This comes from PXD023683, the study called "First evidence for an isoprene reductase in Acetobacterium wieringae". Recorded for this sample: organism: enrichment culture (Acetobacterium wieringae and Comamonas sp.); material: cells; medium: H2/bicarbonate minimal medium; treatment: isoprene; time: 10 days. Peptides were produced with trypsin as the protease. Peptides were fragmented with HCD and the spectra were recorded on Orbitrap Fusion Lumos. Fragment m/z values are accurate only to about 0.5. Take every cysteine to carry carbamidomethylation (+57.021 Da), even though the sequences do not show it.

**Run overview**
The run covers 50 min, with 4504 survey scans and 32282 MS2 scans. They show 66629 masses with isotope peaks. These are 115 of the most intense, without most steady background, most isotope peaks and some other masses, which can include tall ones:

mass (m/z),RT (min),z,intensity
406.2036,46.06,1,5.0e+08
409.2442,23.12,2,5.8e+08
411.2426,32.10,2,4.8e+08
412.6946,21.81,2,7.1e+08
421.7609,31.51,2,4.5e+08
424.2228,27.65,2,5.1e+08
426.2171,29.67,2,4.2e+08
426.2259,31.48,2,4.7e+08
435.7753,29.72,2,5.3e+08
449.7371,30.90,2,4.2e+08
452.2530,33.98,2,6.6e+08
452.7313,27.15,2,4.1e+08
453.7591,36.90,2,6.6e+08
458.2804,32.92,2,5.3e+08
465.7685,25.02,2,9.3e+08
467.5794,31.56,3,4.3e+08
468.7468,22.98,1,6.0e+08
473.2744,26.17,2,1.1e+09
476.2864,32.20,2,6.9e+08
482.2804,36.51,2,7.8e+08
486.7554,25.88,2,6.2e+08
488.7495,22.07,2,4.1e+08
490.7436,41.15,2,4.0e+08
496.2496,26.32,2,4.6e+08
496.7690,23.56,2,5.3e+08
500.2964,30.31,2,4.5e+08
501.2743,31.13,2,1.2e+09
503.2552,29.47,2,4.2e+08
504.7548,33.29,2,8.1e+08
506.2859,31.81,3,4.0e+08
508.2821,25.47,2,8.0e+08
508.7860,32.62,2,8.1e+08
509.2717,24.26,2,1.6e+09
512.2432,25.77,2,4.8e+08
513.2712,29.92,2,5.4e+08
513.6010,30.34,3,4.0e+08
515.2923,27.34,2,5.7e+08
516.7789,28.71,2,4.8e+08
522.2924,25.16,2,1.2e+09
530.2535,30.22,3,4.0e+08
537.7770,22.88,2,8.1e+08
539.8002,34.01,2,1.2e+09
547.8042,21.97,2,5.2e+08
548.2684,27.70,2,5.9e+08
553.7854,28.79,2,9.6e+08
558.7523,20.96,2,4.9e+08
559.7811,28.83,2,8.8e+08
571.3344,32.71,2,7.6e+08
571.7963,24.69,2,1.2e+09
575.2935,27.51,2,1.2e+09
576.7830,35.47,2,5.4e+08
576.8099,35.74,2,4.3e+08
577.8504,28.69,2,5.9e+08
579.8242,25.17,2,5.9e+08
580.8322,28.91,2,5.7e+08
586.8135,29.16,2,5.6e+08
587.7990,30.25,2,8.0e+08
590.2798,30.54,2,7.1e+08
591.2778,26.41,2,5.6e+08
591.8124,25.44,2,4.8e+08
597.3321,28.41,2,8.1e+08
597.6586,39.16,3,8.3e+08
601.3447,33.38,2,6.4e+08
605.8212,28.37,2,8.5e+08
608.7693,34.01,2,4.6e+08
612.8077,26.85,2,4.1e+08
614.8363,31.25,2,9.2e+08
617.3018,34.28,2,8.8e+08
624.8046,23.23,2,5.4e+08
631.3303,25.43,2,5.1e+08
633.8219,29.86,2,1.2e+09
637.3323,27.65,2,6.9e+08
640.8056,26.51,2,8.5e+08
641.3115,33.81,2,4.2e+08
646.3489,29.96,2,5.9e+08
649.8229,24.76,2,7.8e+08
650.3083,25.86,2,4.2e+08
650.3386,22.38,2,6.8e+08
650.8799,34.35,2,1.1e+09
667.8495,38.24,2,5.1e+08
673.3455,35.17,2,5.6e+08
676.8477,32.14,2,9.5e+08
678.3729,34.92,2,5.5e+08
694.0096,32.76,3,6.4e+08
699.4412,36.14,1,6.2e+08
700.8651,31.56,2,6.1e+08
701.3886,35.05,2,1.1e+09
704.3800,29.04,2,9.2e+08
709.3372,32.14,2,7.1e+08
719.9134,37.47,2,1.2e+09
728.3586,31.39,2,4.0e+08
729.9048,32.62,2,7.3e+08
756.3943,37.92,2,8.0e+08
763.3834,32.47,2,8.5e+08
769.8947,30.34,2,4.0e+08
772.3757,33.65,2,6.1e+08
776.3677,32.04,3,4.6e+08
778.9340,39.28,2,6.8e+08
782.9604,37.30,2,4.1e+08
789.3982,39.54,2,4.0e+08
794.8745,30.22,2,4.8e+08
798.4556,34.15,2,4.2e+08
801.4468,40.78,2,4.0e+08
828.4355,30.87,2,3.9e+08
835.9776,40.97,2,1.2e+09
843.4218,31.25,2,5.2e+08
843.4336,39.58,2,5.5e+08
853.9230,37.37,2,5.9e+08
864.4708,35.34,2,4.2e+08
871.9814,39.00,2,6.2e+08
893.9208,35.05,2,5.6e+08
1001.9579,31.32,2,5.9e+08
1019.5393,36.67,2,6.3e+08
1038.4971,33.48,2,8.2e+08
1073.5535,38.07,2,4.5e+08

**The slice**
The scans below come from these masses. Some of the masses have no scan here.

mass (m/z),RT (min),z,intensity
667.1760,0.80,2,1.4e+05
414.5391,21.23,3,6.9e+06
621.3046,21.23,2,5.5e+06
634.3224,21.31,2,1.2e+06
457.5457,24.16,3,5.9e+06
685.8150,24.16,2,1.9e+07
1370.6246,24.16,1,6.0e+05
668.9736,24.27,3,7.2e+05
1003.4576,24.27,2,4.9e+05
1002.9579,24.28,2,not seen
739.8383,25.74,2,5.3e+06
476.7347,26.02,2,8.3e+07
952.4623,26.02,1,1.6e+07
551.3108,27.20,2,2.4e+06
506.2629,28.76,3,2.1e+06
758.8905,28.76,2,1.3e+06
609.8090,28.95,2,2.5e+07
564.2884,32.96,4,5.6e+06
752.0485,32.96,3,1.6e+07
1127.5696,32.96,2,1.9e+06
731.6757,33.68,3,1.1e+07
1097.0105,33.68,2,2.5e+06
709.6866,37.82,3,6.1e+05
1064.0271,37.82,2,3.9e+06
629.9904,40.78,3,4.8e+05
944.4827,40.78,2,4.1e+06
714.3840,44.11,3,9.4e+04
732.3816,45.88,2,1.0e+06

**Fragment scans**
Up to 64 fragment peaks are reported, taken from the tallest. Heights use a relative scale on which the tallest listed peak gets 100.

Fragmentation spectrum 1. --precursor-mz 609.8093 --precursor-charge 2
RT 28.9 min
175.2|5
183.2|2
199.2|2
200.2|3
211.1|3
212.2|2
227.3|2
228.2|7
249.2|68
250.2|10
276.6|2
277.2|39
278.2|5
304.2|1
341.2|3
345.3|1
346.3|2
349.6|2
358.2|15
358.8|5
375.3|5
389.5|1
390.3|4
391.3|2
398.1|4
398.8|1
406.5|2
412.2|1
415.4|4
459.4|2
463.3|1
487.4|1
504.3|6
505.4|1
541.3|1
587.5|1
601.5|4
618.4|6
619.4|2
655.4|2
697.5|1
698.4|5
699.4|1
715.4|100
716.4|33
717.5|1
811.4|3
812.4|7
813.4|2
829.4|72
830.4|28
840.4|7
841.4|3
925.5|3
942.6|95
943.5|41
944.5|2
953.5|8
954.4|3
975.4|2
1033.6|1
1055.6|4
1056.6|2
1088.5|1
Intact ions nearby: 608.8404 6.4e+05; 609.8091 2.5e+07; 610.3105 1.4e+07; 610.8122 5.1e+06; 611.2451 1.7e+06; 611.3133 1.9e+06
Suggested sequence: YIINPNEAER - very high
Peak annotations:
175.2 → y1
304.2 → y2
375.3 → y3
618.4 → y5
715.4 → y6
829.4 → y7
415.4 → y7²⁺
942.6 → y8
1055.6 → y9
277.2 → b2
390.3 → b3
811.4 → y7-H2O
812.4 → y7-NH3
925.5 → y8-NH3
249.2 → a2
358.2 → y3-NH3 or y6²⁺
619.4 → y5 M+1
716.4 → y6 M+1
813.4 → y7-NH3 M+1
830.4 → y7 M+1
943.5 → y8 M+1
1056.6 → y9 M+1

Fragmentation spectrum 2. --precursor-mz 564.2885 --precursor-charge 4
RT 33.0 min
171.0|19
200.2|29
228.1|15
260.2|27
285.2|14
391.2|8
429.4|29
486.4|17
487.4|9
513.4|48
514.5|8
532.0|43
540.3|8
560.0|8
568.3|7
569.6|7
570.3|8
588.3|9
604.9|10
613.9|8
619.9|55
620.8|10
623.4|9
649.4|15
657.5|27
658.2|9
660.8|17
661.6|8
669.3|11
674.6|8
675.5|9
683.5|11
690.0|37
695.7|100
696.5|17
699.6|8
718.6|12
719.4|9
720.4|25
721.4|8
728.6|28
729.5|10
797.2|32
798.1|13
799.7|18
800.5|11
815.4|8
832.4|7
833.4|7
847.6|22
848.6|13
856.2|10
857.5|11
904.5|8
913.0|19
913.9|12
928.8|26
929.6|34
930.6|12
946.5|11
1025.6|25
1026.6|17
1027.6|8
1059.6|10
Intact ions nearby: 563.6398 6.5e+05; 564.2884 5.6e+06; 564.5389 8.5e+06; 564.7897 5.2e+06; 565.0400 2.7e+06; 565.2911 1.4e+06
Suggested sequence: GINIYTHGEMLPAHAYPELK - very high
Peak annotations:
260.2 → y2
486.4 → y4
649.4 → y5
720.4 → y6
857.5 → y7
1025.6 → y9
513.4 → y9²⁺
570.3 → y10²⁺
728.6 → y13²⁺
797.2 → y14²⁺
532.0 → y14³⁺
847.6 → y15²⁺
619.9 → y16³⁺
695.7 → y18³⁺
285.2 → b3
699.6 → b13²⁺
721.4 → y6 M+1
1026.6 → y9 M+1

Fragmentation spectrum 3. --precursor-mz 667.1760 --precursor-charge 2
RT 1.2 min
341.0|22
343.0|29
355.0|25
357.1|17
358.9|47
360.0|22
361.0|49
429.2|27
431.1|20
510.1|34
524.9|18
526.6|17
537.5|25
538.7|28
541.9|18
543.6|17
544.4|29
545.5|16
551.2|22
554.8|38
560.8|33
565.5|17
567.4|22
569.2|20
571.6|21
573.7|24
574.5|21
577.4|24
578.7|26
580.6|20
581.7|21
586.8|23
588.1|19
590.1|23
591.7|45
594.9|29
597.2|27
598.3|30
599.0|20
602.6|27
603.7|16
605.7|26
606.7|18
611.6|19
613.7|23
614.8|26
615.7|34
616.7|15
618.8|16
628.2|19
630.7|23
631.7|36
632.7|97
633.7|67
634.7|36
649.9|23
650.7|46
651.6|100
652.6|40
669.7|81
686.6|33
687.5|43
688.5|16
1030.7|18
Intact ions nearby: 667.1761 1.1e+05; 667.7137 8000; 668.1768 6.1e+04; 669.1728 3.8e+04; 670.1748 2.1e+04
Suggested sequence: none found

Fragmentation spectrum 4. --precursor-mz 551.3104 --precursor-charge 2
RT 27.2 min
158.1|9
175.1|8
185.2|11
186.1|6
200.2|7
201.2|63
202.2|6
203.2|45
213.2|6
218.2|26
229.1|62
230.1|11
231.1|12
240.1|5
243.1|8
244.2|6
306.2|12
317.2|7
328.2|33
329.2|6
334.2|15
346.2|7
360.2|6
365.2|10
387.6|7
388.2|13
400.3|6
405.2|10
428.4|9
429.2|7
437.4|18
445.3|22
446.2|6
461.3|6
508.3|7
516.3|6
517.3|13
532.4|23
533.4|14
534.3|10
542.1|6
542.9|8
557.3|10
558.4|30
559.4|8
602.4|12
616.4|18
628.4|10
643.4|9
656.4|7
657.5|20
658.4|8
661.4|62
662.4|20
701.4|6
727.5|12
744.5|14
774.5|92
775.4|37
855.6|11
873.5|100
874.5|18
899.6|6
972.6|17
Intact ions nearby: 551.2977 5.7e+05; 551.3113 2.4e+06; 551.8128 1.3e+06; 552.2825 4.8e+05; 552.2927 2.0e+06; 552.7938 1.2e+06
Suggested sequence: DLVIEADKAK - very high
Peak annotations:
218.2 → y2
346.2 → y3
461.3 → y4
532.4 → y5
661.4 → y6
774.5 → y7
873.5 → y8
437.4 → y8²⁺
229.1 → b2
328.2 → b3
200.2 → y2-H2O
643.4 → y6-H2O
855.6 → y8-H2O
201.2 → a2
662.4 → y6 M+1
775.4 → y7 M+1
874.5 → y8 M+1

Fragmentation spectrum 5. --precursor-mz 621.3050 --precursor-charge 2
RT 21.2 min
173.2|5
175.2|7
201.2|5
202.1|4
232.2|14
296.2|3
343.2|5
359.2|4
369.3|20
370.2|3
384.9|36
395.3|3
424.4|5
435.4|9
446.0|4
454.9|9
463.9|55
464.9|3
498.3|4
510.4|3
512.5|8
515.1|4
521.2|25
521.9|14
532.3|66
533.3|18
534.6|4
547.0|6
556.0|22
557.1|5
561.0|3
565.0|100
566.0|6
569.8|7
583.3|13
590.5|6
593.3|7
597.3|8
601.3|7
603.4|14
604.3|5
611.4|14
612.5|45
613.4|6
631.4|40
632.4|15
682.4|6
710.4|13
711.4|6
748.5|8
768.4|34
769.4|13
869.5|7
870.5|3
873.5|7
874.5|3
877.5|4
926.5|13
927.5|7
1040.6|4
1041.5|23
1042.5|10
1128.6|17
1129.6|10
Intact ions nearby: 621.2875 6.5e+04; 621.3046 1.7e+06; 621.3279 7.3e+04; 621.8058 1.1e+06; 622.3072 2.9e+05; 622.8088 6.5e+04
Suggested sequence: ISDGTHVYHGR - very high
Peak annotations:
175.2 → y1
232.2 → y2
369.3 → y3
532.3 → y4
631.4 → y5
768.4 → y6
384.9 → y6²⁺
869.5 → y7
435.4 → y7²⁺
926.5 → y8
463.9 → y8²⁺
1041.5 → y9
521.2 → y9²⁺
1128.6 → y10
565.0 → y10²⁺
201.2 → b2
611.4 → b6
710.4 → b7
873.5 → b8
454.9 → y8-H2O²⁺
512.5 → y9-H2O²⁺
556.0 → y10-H2O²⁺
593.3 → b6-H2O
173.2 → a2
583.3 → a6
682.4 → a7
612.5 → prec-H2O²⁺
370.2 → y3 M+1
533.3 → y4 M+1
632.4 → y5 M+1
711.4 → b7 M+1
769.4 → y6 M+1
870.5 → y7 M+1
874.5 → b8 M+1
927.5 → y8 M+1
1042.5 → y9 M+1
1129.6 → y10 M+1

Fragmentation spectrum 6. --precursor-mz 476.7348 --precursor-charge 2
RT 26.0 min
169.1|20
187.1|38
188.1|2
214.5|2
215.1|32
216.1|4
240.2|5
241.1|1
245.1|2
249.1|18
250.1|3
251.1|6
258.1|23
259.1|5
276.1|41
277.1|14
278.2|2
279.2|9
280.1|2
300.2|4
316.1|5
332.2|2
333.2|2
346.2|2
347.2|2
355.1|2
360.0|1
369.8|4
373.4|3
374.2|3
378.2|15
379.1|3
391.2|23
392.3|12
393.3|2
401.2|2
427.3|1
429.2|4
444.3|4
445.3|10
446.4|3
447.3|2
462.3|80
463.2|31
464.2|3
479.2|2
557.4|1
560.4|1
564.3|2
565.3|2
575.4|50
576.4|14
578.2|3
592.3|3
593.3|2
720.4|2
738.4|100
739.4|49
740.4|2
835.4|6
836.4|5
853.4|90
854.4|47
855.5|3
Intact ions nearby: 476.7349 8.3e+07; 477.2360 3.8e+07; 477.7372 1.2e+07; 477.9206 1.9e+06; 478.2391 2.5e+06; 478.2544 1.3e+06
Suggested sequence: VDYIADEK - very high
Peak annotations:
276.1 → y2
391.2 → y3
462.3 → y4
575.4 → y5
738.4 → y6
369.8 → y6²⁺
853.4 → y7
215.1 → b2
378.2 → b3
258.1 → y2-H2O
444.3 → y4-H2O
445.3 → y4-NH3
279.2 → y5-H2O²⁺
720.4 → y6-H2O
835.4 → y7-H2O
187.1 → a2
379.1 → b3 M+1
446.4 → y4-NH3 M+1
463.2 → y4 M+1
576.4 → y5 M+1
739.4 → y6 M+1
854.4 → y7 M+1

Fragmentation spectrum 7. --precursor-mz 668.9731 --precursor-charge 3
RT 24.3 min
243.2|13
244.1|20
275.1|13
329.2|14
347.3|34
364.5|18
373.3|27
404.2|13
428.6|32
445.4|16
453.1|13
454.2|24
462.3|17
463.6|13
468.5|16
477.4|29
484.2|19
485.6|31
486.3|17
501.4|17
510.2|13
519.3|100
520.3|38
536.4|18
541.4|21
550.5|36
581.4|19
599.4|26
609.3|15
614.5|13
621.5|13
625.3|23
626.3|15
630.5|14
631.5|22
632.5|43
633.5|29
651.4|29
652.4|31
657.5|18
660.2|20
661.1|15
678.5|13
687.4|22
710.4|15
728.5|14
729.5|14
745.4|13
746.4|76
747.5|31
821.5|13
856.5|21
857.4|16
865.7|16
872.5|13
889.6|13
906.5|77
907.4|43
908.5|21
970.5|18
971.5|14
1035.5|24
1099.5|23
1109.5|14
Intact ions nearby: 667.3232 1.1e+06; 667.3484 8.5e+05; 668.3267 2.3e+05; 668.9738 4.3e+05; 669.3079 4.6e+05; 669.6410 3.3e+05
Suggested sequence: FKAHDEQNECNIGDTVK - very high
Peak annotations:
462.3 → y4
519.3 → y5
632.5 → y6
746.4 → y7
906.5 → y8
1035.5 → y9
865.7 → y15²⁺
484.2 → b4
599.4 → b5
428.6 → b7²⁺
970.5 → b8
485.6 → b8²⁺
1099.5 → b9
550.5 → b9²⁺
687.4 → b11²⁺
710.4 → b6-H2O
541.4 → b9-H2O²⁺
621.5 → b10-H2O²⁺
678.5 → b11-H2O²⁺
329.2 → b3-H2O or y3-H2O
347.3 → y3 or b3
630.5 → b10²⁺ or y11-H2O²⁺
728.5 → b6 or y7-H2O
856.5 → b7 or y15-H2O²⁺
520.3 → y5 M+1
747.5 → y7 M+1
907.4 → y8 M+1
971.5 → b8 M+1

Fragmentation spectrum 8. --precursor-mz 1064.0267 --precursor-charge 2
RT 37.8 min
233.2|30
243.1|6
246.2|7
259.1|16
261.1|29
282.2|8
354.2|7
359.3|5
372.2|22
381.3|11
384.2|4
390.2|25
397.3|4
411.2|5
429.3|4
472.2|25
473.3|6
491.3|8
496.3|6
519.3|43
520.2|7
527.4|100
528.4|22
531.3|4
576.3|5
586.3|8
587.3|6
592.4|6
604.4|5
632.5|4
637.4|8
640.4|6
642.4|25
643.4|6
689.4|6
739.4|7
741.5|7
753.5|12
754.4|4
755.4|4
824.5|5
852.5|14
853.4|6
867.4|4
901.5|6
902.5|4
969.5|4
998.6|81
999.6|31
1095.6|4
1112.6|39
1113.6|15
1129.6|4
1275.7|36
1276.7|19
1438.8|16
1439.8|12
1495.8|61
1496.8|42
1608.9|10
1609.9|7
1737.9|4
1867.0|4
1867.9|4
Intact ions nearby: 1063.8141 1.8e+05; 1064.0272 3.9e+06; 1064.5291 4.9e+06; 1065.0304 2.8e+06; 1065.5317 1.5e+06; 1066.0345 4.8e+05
Suggested sequence: FIEEIGYYNPCVDPALVK - very high
Peak annotations:
246.2 → y2
359.3 → y3
527.4 → y5
642.4 → y6
741.5 → y7
901.5 → y8
998.6 → y9
1112.6 → y10
1275.7 → y11
1438.8 → y12
1495.8 → y13
1608.9 → y14
1737.9 → y15
1867.0 → y16
261.1 → b2
390.2 → b3
519.3 → b4
632.5 → b5
689.4 → b6
852.5 → b7
1129.6 → b9
1095.6 → y10-NH3
739.4 → y13-H2O²⁺
243.1 → b2-H2O
372.2 → b3-H2O
233.2 → a2
491.3 → a4
604.4 → a5
824.5 → a7
520.2 → b4 M+1
528.4 → y5 M+1
643.4 → y6 M+1
853.4 → b7 M+1
902.5 → y8 M+1
999.6 → y9 M+1
1113.6 → y10 M+1
1276.7 → y11 M+1
1439.8 → y12 M+1
1496.8 → y13 M+1
1609.9 → y14 M+1
1867.9 → y16 M+1

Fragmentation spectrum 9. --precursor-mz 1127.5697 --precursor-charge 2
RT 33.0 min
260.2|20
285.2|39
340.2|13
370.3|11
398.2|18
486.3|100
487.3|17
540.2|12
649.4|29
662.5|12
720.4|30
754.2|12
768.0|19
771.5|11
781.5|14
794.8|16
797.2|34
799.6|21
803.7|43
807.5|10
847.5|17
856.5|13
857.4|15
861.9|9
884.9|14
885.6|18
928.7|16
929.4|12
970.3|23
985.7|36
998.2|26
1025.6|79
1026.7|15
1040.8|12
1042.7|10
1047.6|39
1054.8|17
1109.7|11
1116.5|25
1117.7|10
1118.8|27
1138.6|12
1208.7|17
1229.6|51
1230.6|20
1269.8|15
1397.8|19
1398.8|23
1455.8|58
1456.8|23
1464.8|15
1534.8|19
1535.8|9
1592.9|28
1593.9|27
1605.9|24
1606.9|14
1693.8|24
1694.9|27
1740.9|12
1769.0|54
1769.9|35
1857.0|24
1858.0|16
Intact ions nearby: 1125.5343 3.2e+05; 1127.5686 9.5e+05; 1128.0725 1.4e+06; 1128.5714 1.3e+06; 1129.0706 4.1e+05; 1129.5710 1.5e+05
The same neutral mass as scan 2, at another charge and at about the same time. Recurring here: scan 2's y2, y4, y5, y6, y7, y9, y14²⁺ and y15²⁺.
Suggested sequence: GINIYTHGEMLPAHAYPELK - very high
Peak annotations:
260.2 → y2
486.3 → y4
649.4 → y5
720.4 → y6
857.4 → y7
1025.6 → y9
1138.6 → y10
1269.8 → y11
1398.8 → y12
1455.8 → y13
1592.9 → y14
797.2 → y14²⁺
1693.8 → y15
847.5 → y15²⁺
1857.0 → y16
985.7 → y17²⁺
1042.7 → y18²⁺
285.2 → b3
398.2 → b4
662.5 → b6
799.6 → b7
856.5 → b8
1116.5 → b10
1229.6 → b11
1397.8 → b13
1534.8 → b14
768.0 → b14²⁺
1605.9 → b15
803.7 → b15²⁺
1769.0 → b16
998.2 → b18²⁺
1054.8 → b19²⁺
781.5 → b7-H2O
370.3 → a4
771.5 → a7
1740.9 → a16
1118.8 → prec-H2O²⁺
487.3 → y4 M+1
1026.7 → y9 M+1
1117.7 → b10 M+1
1230.6 → b11 M+1
1456.8 → y13 M+1
1535.8 → b14 M+1
1593.9 → y14 M+1
1606.9 → b15 M+1
1694.9 → y15 M+1
1769.9 → b16 M+1
1858.0 → y16 M+1

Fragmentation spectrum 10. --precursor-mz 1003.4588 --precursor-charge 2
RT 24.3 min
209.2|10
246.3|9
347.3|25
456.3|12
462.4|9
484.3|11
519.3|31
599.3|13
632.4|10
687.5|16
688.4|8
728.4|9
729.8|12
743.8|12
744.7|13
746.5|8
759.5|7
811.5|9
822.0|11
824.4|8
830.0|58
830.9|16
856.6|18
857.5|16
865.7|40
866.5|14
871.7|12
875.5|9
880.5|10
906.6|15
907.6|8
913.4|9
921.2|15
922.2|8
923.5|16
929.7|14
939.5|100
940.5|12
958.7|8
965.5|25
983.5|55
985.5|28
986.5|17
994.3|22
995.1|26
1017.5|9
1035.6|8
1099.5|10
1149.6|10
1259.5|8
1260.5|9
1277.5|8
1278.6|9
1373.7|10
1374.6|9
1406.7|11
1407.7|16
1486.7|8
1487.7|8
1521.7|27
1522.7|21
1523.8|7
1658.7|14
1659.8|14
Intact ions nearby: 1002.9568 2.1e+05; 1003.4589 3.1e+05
Suggested sequence: FKAHDEQNECNIGDTVK isolated at M+1 - very high
Peak annotations:
246.3 → y2
462.4 → y4
519.3 → y5
632.4 → y6
746.5 → y7
906.6 → y8
1035.6 → y9
1149.6 → y10
1277.5 → y11
1406.7 → y12
1521.7 → y13
865.7 → y15²⁺
484.3 → b4
599.3 → b5
728.4 → b6
1099.5 → b9
1259.5 → b10
1373.7 → b11
687.5 → b11²⁺
1486.7 → b12
880.5 → b15²⁺
1017.5 → y9-H2O
456.3 → a4
347.3 → b3 or y3
830.0 → y14²⁺ or b14²⁺
856.6 → y15-H2O²⁺ or b7
1658.7 → y14 or b14
994.3 → prec-H2O²⁺
907.6 → y8 M+1
1374.6 → b11 M+1
1487.7 → b12 M+1
1522.7 → y13 M+1

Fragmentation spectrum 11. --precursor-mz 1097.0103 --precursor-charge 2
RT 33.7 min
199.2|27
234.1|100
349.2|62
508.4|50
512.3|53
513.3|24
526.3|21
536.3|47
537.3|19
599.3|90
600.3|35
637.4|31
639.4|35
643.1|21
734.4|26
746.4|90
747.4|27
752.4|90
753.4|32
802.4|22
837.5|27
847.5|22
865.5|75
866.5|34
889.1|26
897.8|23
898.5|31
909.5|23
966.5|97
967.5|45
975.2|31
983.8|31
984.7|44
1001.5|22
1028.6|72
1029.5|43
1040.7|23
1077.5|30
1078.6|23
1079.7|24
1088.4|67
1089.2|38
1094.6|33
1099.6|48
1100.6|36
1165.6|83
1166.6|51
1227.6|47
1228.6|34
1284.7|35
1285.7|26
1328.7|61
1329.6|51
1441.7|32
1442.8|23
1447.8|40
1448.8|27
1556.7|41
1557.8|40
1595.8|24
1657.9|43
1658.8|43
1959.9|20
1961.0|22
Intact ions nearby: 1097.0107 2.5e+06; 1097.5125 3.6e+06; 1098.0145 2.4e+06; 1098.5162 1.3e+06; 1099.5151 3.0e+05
Suggested sequence: IIGDHTDLYAQGYFSYDSK - very high
Peak annotations:
234.1 → y2
349.2 → y3
512.3 → y4
599.3 → y5
746.4 → y6
909.5 → y7
966.5 → y8
1094.6 → y9
1165.6 → y10
1328.7 → y11
1441.7 → y12
1556.7 → y13
1657.9 → y14
897.8 → y15²⁺
1040.7 → y18²⁺
536.3 → b5
637.4 → b6
752.4 → b7
865.5 → b8
1028.6 → b9
1099.6 → b10
1227.6 → b11
1284.7 → b12
643.1 → b12²⁺
1447.8 → b13
1959.9 → b17
889.1 → y15-H2O²⁺
734.4 → b7-H2O
847.5 → b8-H2O
199.2 → a2
508.4 → a5
837.5 → a8
1088.4 → prec-H2O²⁺
513.3 → y4 M+1
537.3 → b5 M+1
600.3 → y5 M+1
747.4 → y6 M+1
753.4 → b7 M+1
866.5 → b8 M+1
967.5 → y8 M+1
1029.5 → b9 M+1
1100.6 → b10 M+1
1166.6 → y10 M+1
1228.6 → b11 M+1
1285.7 → b12 M+1
1329.6 → y11 M+1
1442.8 → y12 M+1
1448.8 → b13 M+1
1557.8 → y13 M+1
1658.8 → y14 M+1
1961.0 → b17 M+1

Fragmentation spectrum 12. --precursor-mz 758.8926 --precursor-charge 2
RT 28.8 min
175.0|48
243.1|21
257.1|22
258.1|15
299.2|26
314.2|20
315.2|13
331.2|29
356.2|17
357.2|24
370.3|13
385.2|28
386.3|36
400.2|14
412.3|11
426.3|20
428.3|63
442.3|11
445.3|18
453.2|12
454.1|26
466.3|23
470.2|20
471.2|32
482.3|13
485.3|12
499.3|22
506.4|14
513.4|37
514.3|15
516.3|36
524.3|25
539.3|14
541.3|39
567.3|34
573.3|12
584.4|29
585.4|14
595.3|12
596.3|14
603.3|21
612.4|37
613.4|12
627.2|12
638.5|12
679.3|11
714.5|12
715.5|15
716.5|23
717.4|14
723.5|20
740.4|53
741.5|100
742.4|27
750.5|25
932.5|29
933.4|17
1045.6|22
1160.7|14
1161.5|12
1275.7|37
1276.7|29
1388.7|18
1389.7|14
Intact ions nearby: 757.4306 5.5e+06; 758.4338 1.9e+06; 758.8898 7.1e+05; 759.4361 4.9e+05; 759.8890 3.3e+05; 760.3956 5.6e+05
Suggested sequence: KLDDLSELHQYR - very high
Peak annotations:
175.0 → y1
466.3 → y3
603.3 → y4
716.5 → y5
932.5 → y7
1045.6 → y8
1160.7 → y9
1275.7 → y10
638.5 → y10²⁺
1388.7 → y11
357.2 → b3
585.4 → b5
567.3 → b5-H2O
933.4 → y7 M+1
1161.5 → y9 M+1
1276.7 → y10 M+1
1389.7 → y11 M+1

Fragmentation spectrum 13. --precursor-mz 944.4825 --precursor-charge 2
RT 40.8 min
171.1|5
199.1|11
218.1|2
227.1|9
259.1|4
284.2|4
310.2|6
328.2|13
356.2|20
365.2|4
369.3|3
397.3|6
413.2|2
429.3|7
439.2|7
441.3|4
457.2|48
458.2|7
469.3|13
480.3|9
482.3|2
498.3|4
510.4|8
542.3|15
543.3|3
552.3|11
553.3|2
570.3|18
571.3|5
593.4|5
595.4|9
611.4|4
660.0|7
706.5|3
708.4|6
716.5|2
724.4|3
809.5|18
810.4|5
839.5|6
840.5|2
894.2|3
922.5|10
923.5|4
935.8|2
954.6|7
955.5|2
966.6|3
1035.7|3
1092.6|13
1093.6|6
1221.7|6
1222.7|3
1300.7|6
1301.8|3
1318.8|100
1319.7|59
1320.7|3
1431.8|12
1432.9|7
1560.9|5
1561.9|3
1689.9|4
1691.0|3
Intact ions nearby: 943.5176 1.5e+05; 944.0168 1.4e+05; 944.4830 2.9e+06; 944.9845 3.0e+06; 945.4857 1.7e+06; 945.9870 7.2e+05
Suggested sequence: TPEELPEGLITIDDFAK - very high
Peak annotations:
218.1 → y2
365.2 → y3
480.3 → y4
595.4 → y5
708.4 → y6
809.5 → y7
922.5 → y8
1035.7 → y9
1092.6 → y10
1221.7 → y11
611.4 → y11²⁺
1318.8 → y12
660.0 → y12²⁺
1431.8 → y13
716.5 → y13²⁺
1560.9 → y14
1689.9 → y15
894.2 → y16²⁺
199.1 → b2
328.2 → b3
457.2 → b4
570.3 → b5
966.6 → b9
1300.7 → y12-H2O
310.2 → b3-H2O
439.2 → b4-H2O
552.3 → b5-H2O
171.1 → a2
429.3 → a4
542.3 → a5
458.2 → b4 M+1
571.3 → b5 M+1
810.4 → y7 M+1
923.5 → y8 M+1
1093.6 → y10 M+1
1222.7 → y11 M+1
1319.7 → y12 M+1
1432.9 → y13 M+1
1561.9 → y14 M+1
1691.0 → y15 M+1

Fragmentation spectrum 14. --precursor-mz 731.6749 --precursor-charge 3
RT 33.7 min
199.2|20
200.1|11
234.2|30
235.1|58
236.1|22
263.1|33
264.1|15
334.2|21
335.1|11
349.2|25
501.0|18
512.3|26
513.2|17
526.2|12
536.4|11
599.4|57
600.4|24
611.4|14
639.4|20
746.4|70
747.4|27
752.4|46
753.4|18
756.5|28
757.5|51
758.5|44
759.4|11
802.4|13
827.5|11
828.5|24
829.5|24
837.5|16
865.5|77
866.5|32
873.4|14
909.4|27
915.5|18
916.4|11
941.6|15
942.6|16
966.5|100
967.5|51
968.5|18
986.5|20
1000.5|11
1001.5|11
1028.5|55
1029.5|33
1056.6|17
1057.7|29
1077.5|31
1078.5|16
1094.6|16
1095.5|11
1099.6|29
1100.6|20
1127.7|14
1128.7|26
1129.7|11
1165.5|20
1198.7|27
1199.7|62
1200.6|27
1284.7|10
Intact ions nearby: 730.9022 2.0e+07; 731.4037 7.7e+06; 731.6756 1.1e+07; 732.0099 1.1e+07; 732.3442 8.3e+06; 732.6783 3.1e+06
Same neutral mass as scan 11, in a different charge state and at about the same time. Recurring here: scan 11's y3, y4, y5, y6, y7, y8, y9 and y10.
Suggested sequence: IIGDHTDLYAQGYFSYDSK - very high
Peak annotations:
234.2 → y2
349.2 → y3
512.3 → y4
599.4 → y5
746.4 → y6
909.4 → y7
966.5 → y8
1094.6 → y9
1165.5 → y10
829.5 → y14²⁺
536.4 → b5
752.4 → b7
865.5 → b8
1028.5 → b9
1099.6 → b10
1284.7 → b12
199.2 → a2
837.5 → a8
600.4 → y5 M+1
747.4 → y6 M+1
753.4 → b7 M+1
866.5 → b8 M+1
967.5 → y8 M+1
1029.5 → b9 M+1
1095.5 → y9 M+1
1100.6 → b10 M+1

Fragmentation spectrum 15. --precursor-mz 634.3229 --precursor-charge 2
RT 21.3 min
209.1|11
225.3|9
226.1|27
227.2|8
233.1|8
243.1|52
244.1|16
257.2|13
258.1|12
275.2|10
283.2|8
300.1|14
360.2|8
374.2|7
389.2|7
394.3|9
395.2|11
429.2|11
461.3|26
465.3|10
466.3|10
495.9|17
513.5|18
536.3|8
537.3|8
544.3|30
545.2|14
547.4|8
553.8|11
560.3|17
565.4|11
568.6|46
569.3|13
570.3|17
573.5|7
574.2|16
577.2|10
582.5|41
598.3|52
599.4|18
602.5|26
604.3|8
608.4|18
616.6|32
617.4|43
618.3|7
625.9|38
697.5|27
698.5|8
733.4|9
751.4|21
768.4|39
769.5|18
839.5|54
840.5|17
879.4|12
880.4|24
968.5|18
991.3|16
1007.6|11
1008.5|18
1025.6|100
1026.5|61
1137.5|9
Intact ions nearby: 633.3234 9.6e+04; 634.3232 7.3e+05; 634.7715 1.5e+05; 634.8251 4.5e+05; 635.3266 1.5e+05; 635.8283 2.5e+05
Suggested sequence: NQGEAAVHSVQK - very high
Peak annotations:
275.2 → y2
374.2 → y3
461.3 → y4
598.3 → y5
697.5 → y6
768.4 → y7
839.5 → y8
968.5 → y9
1025.6 → y10
513.5 → y10²⁺
243.1 → b2
300.1 → b3
429.2 → b4
257.2 → y2-H2O
751.4 → y7-NH3
1008.5 → y10-NH3
226.1 → b2-NH3
283.2 → b3-NH3
599.4 → y5 M+1
698.5 → y6 M+1
769.5 → y7 M+1
840.5 → y8 M+1
1026.5 → y10 M+1

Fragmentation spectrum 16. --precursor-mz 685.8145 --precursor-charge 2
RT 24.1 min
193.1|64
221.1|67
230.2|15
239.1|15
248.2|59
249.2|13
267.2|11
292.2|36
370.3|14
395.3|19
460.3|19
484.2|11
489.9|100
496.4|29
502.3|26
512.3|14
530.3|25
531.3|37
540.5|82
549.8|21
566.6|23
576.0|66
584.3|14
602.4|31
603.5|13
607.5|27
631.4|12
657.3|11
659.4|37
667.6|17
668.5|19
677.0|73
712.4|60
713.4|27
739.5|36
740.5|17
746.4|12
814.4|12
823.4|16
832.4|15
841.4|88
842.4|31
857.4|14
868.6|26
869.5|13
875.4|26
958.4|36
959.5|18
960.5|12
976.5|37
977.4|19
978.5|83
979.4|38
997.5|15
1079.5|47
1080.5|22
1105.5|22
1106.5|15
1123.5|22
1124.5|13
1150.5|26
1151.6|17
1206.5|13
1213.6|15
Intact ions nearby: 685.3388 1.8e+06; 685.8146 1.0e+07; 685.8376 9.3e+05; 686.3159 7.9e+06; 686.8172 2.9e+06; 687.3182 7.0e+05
Suggested sequence: GYATHESETFTK - very high
Peak annotations:
248.2 → y2
395.3 → y3
496.4 → y4
712.4 → y6
841.4 → y7
978.5 → y8
489.9 → y8²⁺
1079.5 → y9
540.5 → y9²⁺
1150.5 → y10
576.0 → y10²⁺
657.3 → y11²⁺
221.1 → b2
292.2 → b3
530.3 → b5
659.4 → b6
746.4 → b7
875.4 → b8
976.5 → b9
1123.5 → b10
230.2 → y2-H2O
823.4 → y7-H2O
512.3 → b5-H2O
857.4 → b8-H2O
958.4 → b9-H2O
1105.5 → b10-H2O
1206.5 → b11-H2O
193.1 → a2
502.3 → a5
677.0 → prec-H2O²⁺
713.4 → y6 M+1
842.4 → y7 M+1
959.5 → b9-H2O M+1
977.4 → b9 M+1
979.4 → y8 M+1
1080.5 → y9 M+1
1106.5 → b10-H2O M+1
1124.5 → b10 M+1
1151.6 → y10 M+1

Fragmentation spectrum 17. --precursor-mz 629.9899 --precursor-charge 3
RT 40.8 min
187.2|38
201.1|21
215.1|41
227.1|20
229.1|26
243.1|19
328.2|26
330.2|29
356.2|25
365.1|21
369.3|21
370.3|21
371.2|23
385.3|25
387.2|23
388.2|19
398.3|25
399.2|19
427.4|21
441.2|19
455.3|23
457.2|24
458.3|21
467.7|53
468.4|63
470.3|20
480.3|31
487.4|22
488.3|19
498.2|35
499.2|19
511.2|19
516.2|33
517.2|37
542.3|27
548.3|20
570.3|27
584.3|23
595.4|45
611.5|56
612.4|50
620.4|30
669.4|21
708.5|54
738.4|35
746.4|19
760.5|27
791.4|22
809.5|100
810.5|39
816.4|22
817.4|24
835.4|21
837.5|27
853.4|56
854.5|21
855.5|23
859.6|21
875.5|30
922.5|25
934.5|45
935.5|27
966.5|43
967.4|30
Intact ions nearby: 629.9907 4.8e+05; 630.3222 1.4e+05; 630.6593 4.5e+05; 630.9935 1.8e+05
Same neutral mass as scan 13, in a different charge state and at about the same time. Recurring here: that scan's b9, y3, y4, y5, y6, y7, y8 and y11²⁺.
Suggested sequence: TPEELPEGLITIDDFAK - very high
Peak annotations:
365.1 → y3
480.3 → y4
595.4 → y5
708.5 → y6
809.5 → y7
922.5 → y8
611.5 → y11²⁺
328.2 → b3
457.2 → b4
570.3 → b5
853.4 → b8
427.4 → b8²⁺
966.5 → b9
201.1 → y2-NH3
791.4 → y7-H2O
835.4 → b8-H2O
542.3 → a5
810.5 → y7 M+1
854.5 → b8 M+1
967.4 → b9 M+1

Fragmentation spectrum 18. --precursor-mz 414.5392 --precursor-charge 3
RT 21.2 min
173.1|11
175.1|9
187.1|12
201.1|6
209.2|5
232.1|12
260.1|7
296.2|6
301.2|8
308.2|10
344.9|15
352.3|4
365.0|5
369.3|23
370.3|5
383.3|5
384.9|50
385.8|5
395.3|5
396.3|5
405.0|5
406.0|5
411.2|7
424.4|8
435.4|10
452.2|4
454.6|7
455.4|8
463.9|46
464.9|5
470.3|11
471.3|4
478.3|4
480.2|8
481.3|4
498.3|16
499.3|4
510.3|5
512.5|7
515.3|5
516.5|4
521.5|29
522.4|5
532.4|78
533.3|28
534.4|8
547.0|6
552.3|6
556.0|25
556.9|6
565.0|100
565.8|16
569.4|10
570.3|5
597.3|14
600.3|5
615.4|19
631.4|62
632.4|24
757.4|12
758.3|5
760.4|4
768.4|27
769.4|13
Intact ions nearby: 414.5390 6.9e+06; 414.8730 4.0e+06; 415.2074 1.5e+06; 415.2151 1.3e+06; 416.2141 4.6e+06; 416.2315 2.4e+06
The same neutral mass as scan 5, at another charge and at about the same time. Recurring here: that scan's y4, y5, y6, y6²⁺, y7²⁺, y8²⁺, y9²⁺ and y10²⁺.
Suggested sequence: ISDGTHVYHGR - very high
Peak annotations:
175.1 → y1
232.1 → y2
369.3 → y3
532.4 → y4
631.4 → y5
768.4 → y6
384.9 → y6²⁺
435.4 → y7²⁺
463.9 → y8²⁺
521.5 → y9²⁺
565.0 → y10²⁺
201.1 → b2
187.1 → b4²⁺
515.3 → y4-NH3
173.1 → a2
370.3 → y3 M+1
533.3 → y4 M+1
632.4 → y5 M+1
769.4 → y6 M+1

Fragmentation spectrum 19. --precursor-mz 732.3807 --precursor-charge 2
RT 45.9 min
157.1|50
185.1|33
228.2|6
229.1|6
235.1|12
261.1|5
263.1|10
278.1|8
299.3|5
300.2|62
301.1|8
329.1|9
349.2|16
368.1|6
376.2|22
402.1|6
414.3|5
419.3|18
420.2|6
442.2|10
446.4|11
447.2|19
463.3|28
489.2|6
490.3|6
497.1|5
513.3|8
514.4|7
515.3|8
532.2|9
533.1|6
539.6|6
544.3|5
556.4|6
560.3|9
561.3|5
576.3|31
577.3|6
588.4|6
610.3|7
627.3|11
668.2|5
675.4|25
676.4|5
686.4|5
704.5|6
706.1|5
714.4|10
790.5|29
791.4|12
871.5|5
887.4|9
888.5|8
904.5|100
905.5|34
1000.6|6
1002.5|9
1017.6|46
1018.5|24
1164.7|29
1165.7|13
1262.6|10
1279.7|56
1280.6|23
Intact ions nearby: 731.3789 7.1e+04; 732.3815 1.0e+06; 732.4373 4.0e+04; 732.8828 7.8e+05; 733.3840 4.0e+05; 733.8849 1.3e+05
Suggested sequence: ALDFLNDVLNAMK - very high
Peak annotations:
278.1 → y2
349.2 → y3
463.3 → y4
576.3 → y5
675.4 → y6
790.5 → y7
904.5 → y8
1017.6 → y9
1164.7 → y10
1279.7 → y11
185.1 → b2
300.2 → b3
447.2 → b4
560.3 → b5
888.5 → b8
261.1 → y2-NH3
887.4 → y8-NH3
1000.6 → y9-NH3
1262.6 → y11-NH3
871.5 → b8-NH3
157.1 → a2
419.3 → a4
577.3 → y5 M+1
676.4 → y6 M+1
791.4 → y7 M+1
905.5 → y8 M+1
1018.5 → y9 M+1
1165.7 → y10 M+1
1280.6 → y11 M+1

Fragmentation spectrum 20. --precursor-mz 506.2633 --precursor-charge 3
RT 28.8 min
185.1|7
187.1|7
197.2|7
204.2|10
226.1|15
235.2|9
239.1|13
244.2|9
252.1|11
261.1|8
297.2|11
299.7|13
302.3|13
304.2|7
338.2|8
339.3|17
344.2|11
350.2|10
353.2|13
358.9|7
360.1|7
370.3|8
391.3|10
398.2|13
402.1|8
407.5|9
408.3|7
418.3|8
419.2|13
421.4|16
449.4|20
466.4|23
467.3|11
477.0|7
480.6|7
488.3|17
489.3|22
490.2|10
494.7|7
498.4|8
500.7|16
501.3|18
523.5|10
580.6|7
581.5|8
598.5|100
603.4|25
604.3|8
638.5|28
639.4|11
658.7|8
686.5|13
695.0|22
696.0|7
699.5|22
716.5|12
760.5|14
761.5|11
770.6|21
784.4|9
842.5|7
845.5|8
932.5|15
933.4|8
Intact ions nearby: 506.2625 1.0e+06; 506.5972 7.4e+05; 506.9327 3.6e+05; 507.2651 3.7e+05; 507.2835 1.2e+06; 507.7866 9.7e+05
Same neutral mass as scan 12, in a different charge state and at about the same time. Recurring here: scan 12's y3, y4, y5, y7 and y10²⁺.
Suggested sequence: KLDDLSELHQYR - very high
Peak annotations:
338.2 → y2
466.4 → y3
603.4 → y4
302.3 → y4²⁺
716.5 → y5
358.9 → y5²⁺
845.5 → y6
932.5 → y7
523.5 → y8²⁺
638.5 → y10²⁺
695.0 → y11²⁺
339.3 → b3-H2O
500.7 → prec-H2O³⁺
604.3 → y4 M+1
933.4 → y7 M+1

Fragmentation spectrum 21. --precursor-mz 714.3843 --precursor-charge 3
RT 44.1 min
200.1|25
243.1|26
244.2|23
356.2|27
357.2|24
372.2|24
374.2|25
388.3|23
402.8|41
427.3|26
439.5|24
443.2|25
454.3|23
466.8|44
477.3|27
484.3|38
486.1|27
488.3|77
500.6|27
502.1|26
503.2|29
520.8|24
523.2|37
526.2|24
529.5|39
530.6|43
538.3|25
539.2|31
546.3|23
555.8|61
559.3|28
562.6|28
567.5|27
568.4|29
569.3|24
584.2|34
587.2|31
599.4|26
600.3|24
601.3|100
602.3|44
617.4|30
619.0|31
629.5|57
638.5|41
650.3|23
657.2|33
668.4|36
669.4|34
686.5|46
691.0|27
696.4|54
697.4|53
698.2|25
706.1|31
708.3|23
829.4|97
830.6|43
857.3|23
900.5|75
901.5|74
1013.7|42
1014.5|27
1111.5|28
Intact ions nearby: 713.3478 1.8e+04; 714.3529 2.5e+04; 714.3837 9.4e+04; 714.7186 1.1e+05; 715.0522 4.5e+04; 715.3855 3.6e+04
Suggested sequence: QVLTMLAENGALADLLNAGAR - high
Peak annotations:
374.2 → y4
488.3 → y5
601.3 → y6
829.4 → y8
900.5 → y9
1013.7 → y10
686.5 → b6
529.5 → b10²⁺
657.2 → b13²⁺
356.2 → y4-H2O
696.4 → y7-H2O
668.4 → b6-H2O
555.8 → b11-H2O²⁺
200.1 → a2
602.3 → y6 M+1
830.6 → y8 M+1
1014.5 → y10 M+1

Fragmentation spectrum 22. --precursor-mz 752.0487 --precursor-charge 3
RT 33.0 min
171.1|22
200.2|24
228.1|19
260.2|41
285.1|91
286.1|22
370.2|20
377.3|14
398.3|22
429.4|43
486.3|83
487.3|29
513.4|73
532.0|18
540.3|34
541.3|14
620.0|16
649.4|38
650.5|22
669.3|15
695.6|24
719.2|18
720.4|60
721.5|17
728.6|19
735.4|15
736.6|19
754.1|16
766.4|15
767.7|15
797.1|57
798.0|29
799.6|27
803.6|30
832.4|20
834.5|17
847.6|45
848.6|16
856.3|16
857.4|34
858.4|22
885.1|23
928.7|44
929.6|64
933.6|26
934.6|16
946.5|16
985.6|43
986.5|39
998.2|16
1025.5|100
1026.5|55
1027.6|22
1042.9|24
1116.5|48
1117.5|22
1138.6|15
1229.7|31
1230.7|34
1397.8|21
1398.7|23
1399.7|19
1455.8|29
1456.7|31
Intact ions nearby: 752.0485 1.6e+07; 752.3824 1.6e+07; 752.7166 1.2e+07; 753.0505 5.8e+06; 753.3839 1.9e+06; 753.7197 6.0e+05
Same neutral mass as scan 9, in a different charge state and at about the same time. Shared peaks include scan 9's y9, y10, y12, y13, y14²⁺, y15²⁺, y17²⁺ and y18²⁺.
Suggested sequence: GINIYTHGEMLPAHAYPELK - very high
Peak annotations:
260.2 → y2
486.3 → y4
649.4 → y5
720.4 → y6
857.4 → y7
1025.5 → y9
513.4 → y9²⁺
1138.6 → y10
1398.7 → y12
1455.8 → y13
728.6 → y13²⁺
797.1 → y14²⁺
532.0 → y14³⁺
847.6 → y15²⁺
620.0 → y16³⁺
985.6 → y17²⁺
1042.9 → y18²⁺
695.6 → y18³⁺
171.1 → b2
285.1 → b3
398.3 → b4
799.6 → b7
1116.5 → b10
1229.7 → b11
1397.8 → b13
767.7 → b14²⁺
803.6 → b15²⁺
885.1 → b16²⁺
933.6 → b17²⁺
998.2 → b18²⁺
928.7 → y16²⁺ or y8
487.3 → y4 M+1
721.5 → y6 M+1
858.4 → y7 M+1
1026.5 → y9 M+1
1117.5 → b10 M+1
1399.7 → y12 M+1
1456.7 → y13 M+1

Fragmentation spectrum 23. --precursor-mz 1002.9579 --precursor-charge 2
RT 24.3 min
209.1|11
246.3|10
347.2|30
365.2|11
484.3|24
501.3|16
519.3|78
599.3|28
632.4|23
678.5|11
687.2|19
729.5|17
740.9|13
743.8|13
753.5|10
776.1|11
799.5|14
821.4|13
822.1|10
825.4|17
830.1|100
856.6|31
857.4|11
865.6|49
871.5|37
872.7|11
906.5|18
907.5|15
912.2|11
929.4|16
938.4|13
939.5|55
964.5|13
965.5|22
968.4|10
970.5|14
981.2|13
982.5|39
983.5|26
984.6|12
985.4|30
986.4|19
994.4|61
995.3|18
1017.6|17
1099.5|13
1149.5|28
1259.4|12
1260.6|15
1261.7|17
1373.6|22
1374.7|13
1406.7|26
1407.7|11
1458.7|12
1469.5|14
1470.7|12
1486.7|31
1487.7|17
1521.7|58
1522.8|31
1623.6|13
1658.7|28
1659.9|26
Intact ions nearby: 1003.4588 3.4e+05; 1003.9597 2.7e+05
Same neutral mass as scan 7, at another charge and at about the same time. The peaks in common include that scan's b4, b5, b8, b9, y5, y6, y8 and y15²⁺.
Suggested sequence: FKAHDEQNECNIGDTVK - very high
Peak annotations:
246.3 → y2
519.3 → y5
632.4 → y6
906.5 → y8
1149.5 → y10
1406.7 → y12
1521.7 → y13
865.6 → y15²⁺
929.4 → y16²⁺
484.3 → b4
599.3 → b5
970.5 → b8
1099.5 → b9
1259.4 → b10
1373.6 → b11
1486.7 → b12
501.3 → y5-H2O
1260.6 → y11-NH3
1458.7 → a12
347.2 → y3 or b3
830.1 → y14²⁺ or b14²⁺
856.6 → y15-H2O²⁺ or b7
1658.7 → y14 or b14
994.4 → prec-H2O²⁺
1374.7 → b11 M+1
1407.7 → y12 M+1
1487.7 → b12 M+1
1522.8 → y13 M+1

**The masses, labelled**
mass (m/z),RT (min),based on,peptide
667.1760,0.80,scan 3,unknown
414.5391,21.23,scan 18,ISDGTHVYHGR
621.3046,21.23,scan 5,ISDGTHVYHGR
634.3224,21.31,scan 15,NQGEAAVHSVQK
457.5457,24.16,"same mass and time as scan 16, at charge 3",GYATHESETFTK
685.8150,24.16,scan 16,GYATHESETFTK
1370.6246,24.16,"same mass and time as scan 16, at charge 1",GYATHESETFTK
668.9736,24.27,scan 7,FKAHDEQNECNIGDTVK
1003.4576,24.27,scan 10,FKAHDEQNECNIGDTVK isolated at M+1
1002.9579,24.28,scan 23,FKAHDEQNECNIGDTVK
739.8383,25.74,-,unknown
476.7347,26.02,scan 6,VDYIADEK
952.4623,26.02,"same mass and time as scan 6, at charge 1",VDYIADEK
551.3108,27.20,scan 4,DLVIEADKAK
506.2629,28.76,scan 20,KLDDLSELHQYR
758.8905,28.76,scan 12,KLDDLSELHQYR
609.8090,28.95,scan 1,YIINPNEAER
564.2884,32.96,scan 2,GINIYTHGEMLPAHAYPELK
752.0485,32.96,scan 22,GINIYTHGEMLPAHAYPELK
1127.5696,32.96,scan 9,GINIYTHGEMLPAHAYPELK
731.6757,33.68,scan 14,IIGDHTDLYAQGYFSYDSK
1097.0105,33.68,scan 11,IIGDHTDLYAQGYFSYDSK
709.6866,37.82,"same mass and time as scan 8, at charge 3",FIEEIGYYNPCVDPALVK
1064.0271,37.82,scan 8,FIEEIGYYNPCVDPALVK
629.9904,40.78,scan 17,TPEELPEGLITIDDFAK
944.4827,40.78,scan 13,TPEELPEGLITIDDFAK
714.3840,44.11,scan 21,QVLTMLAENGALADLLNAGAR
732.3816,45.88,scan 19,ALDFLNDVLNAMK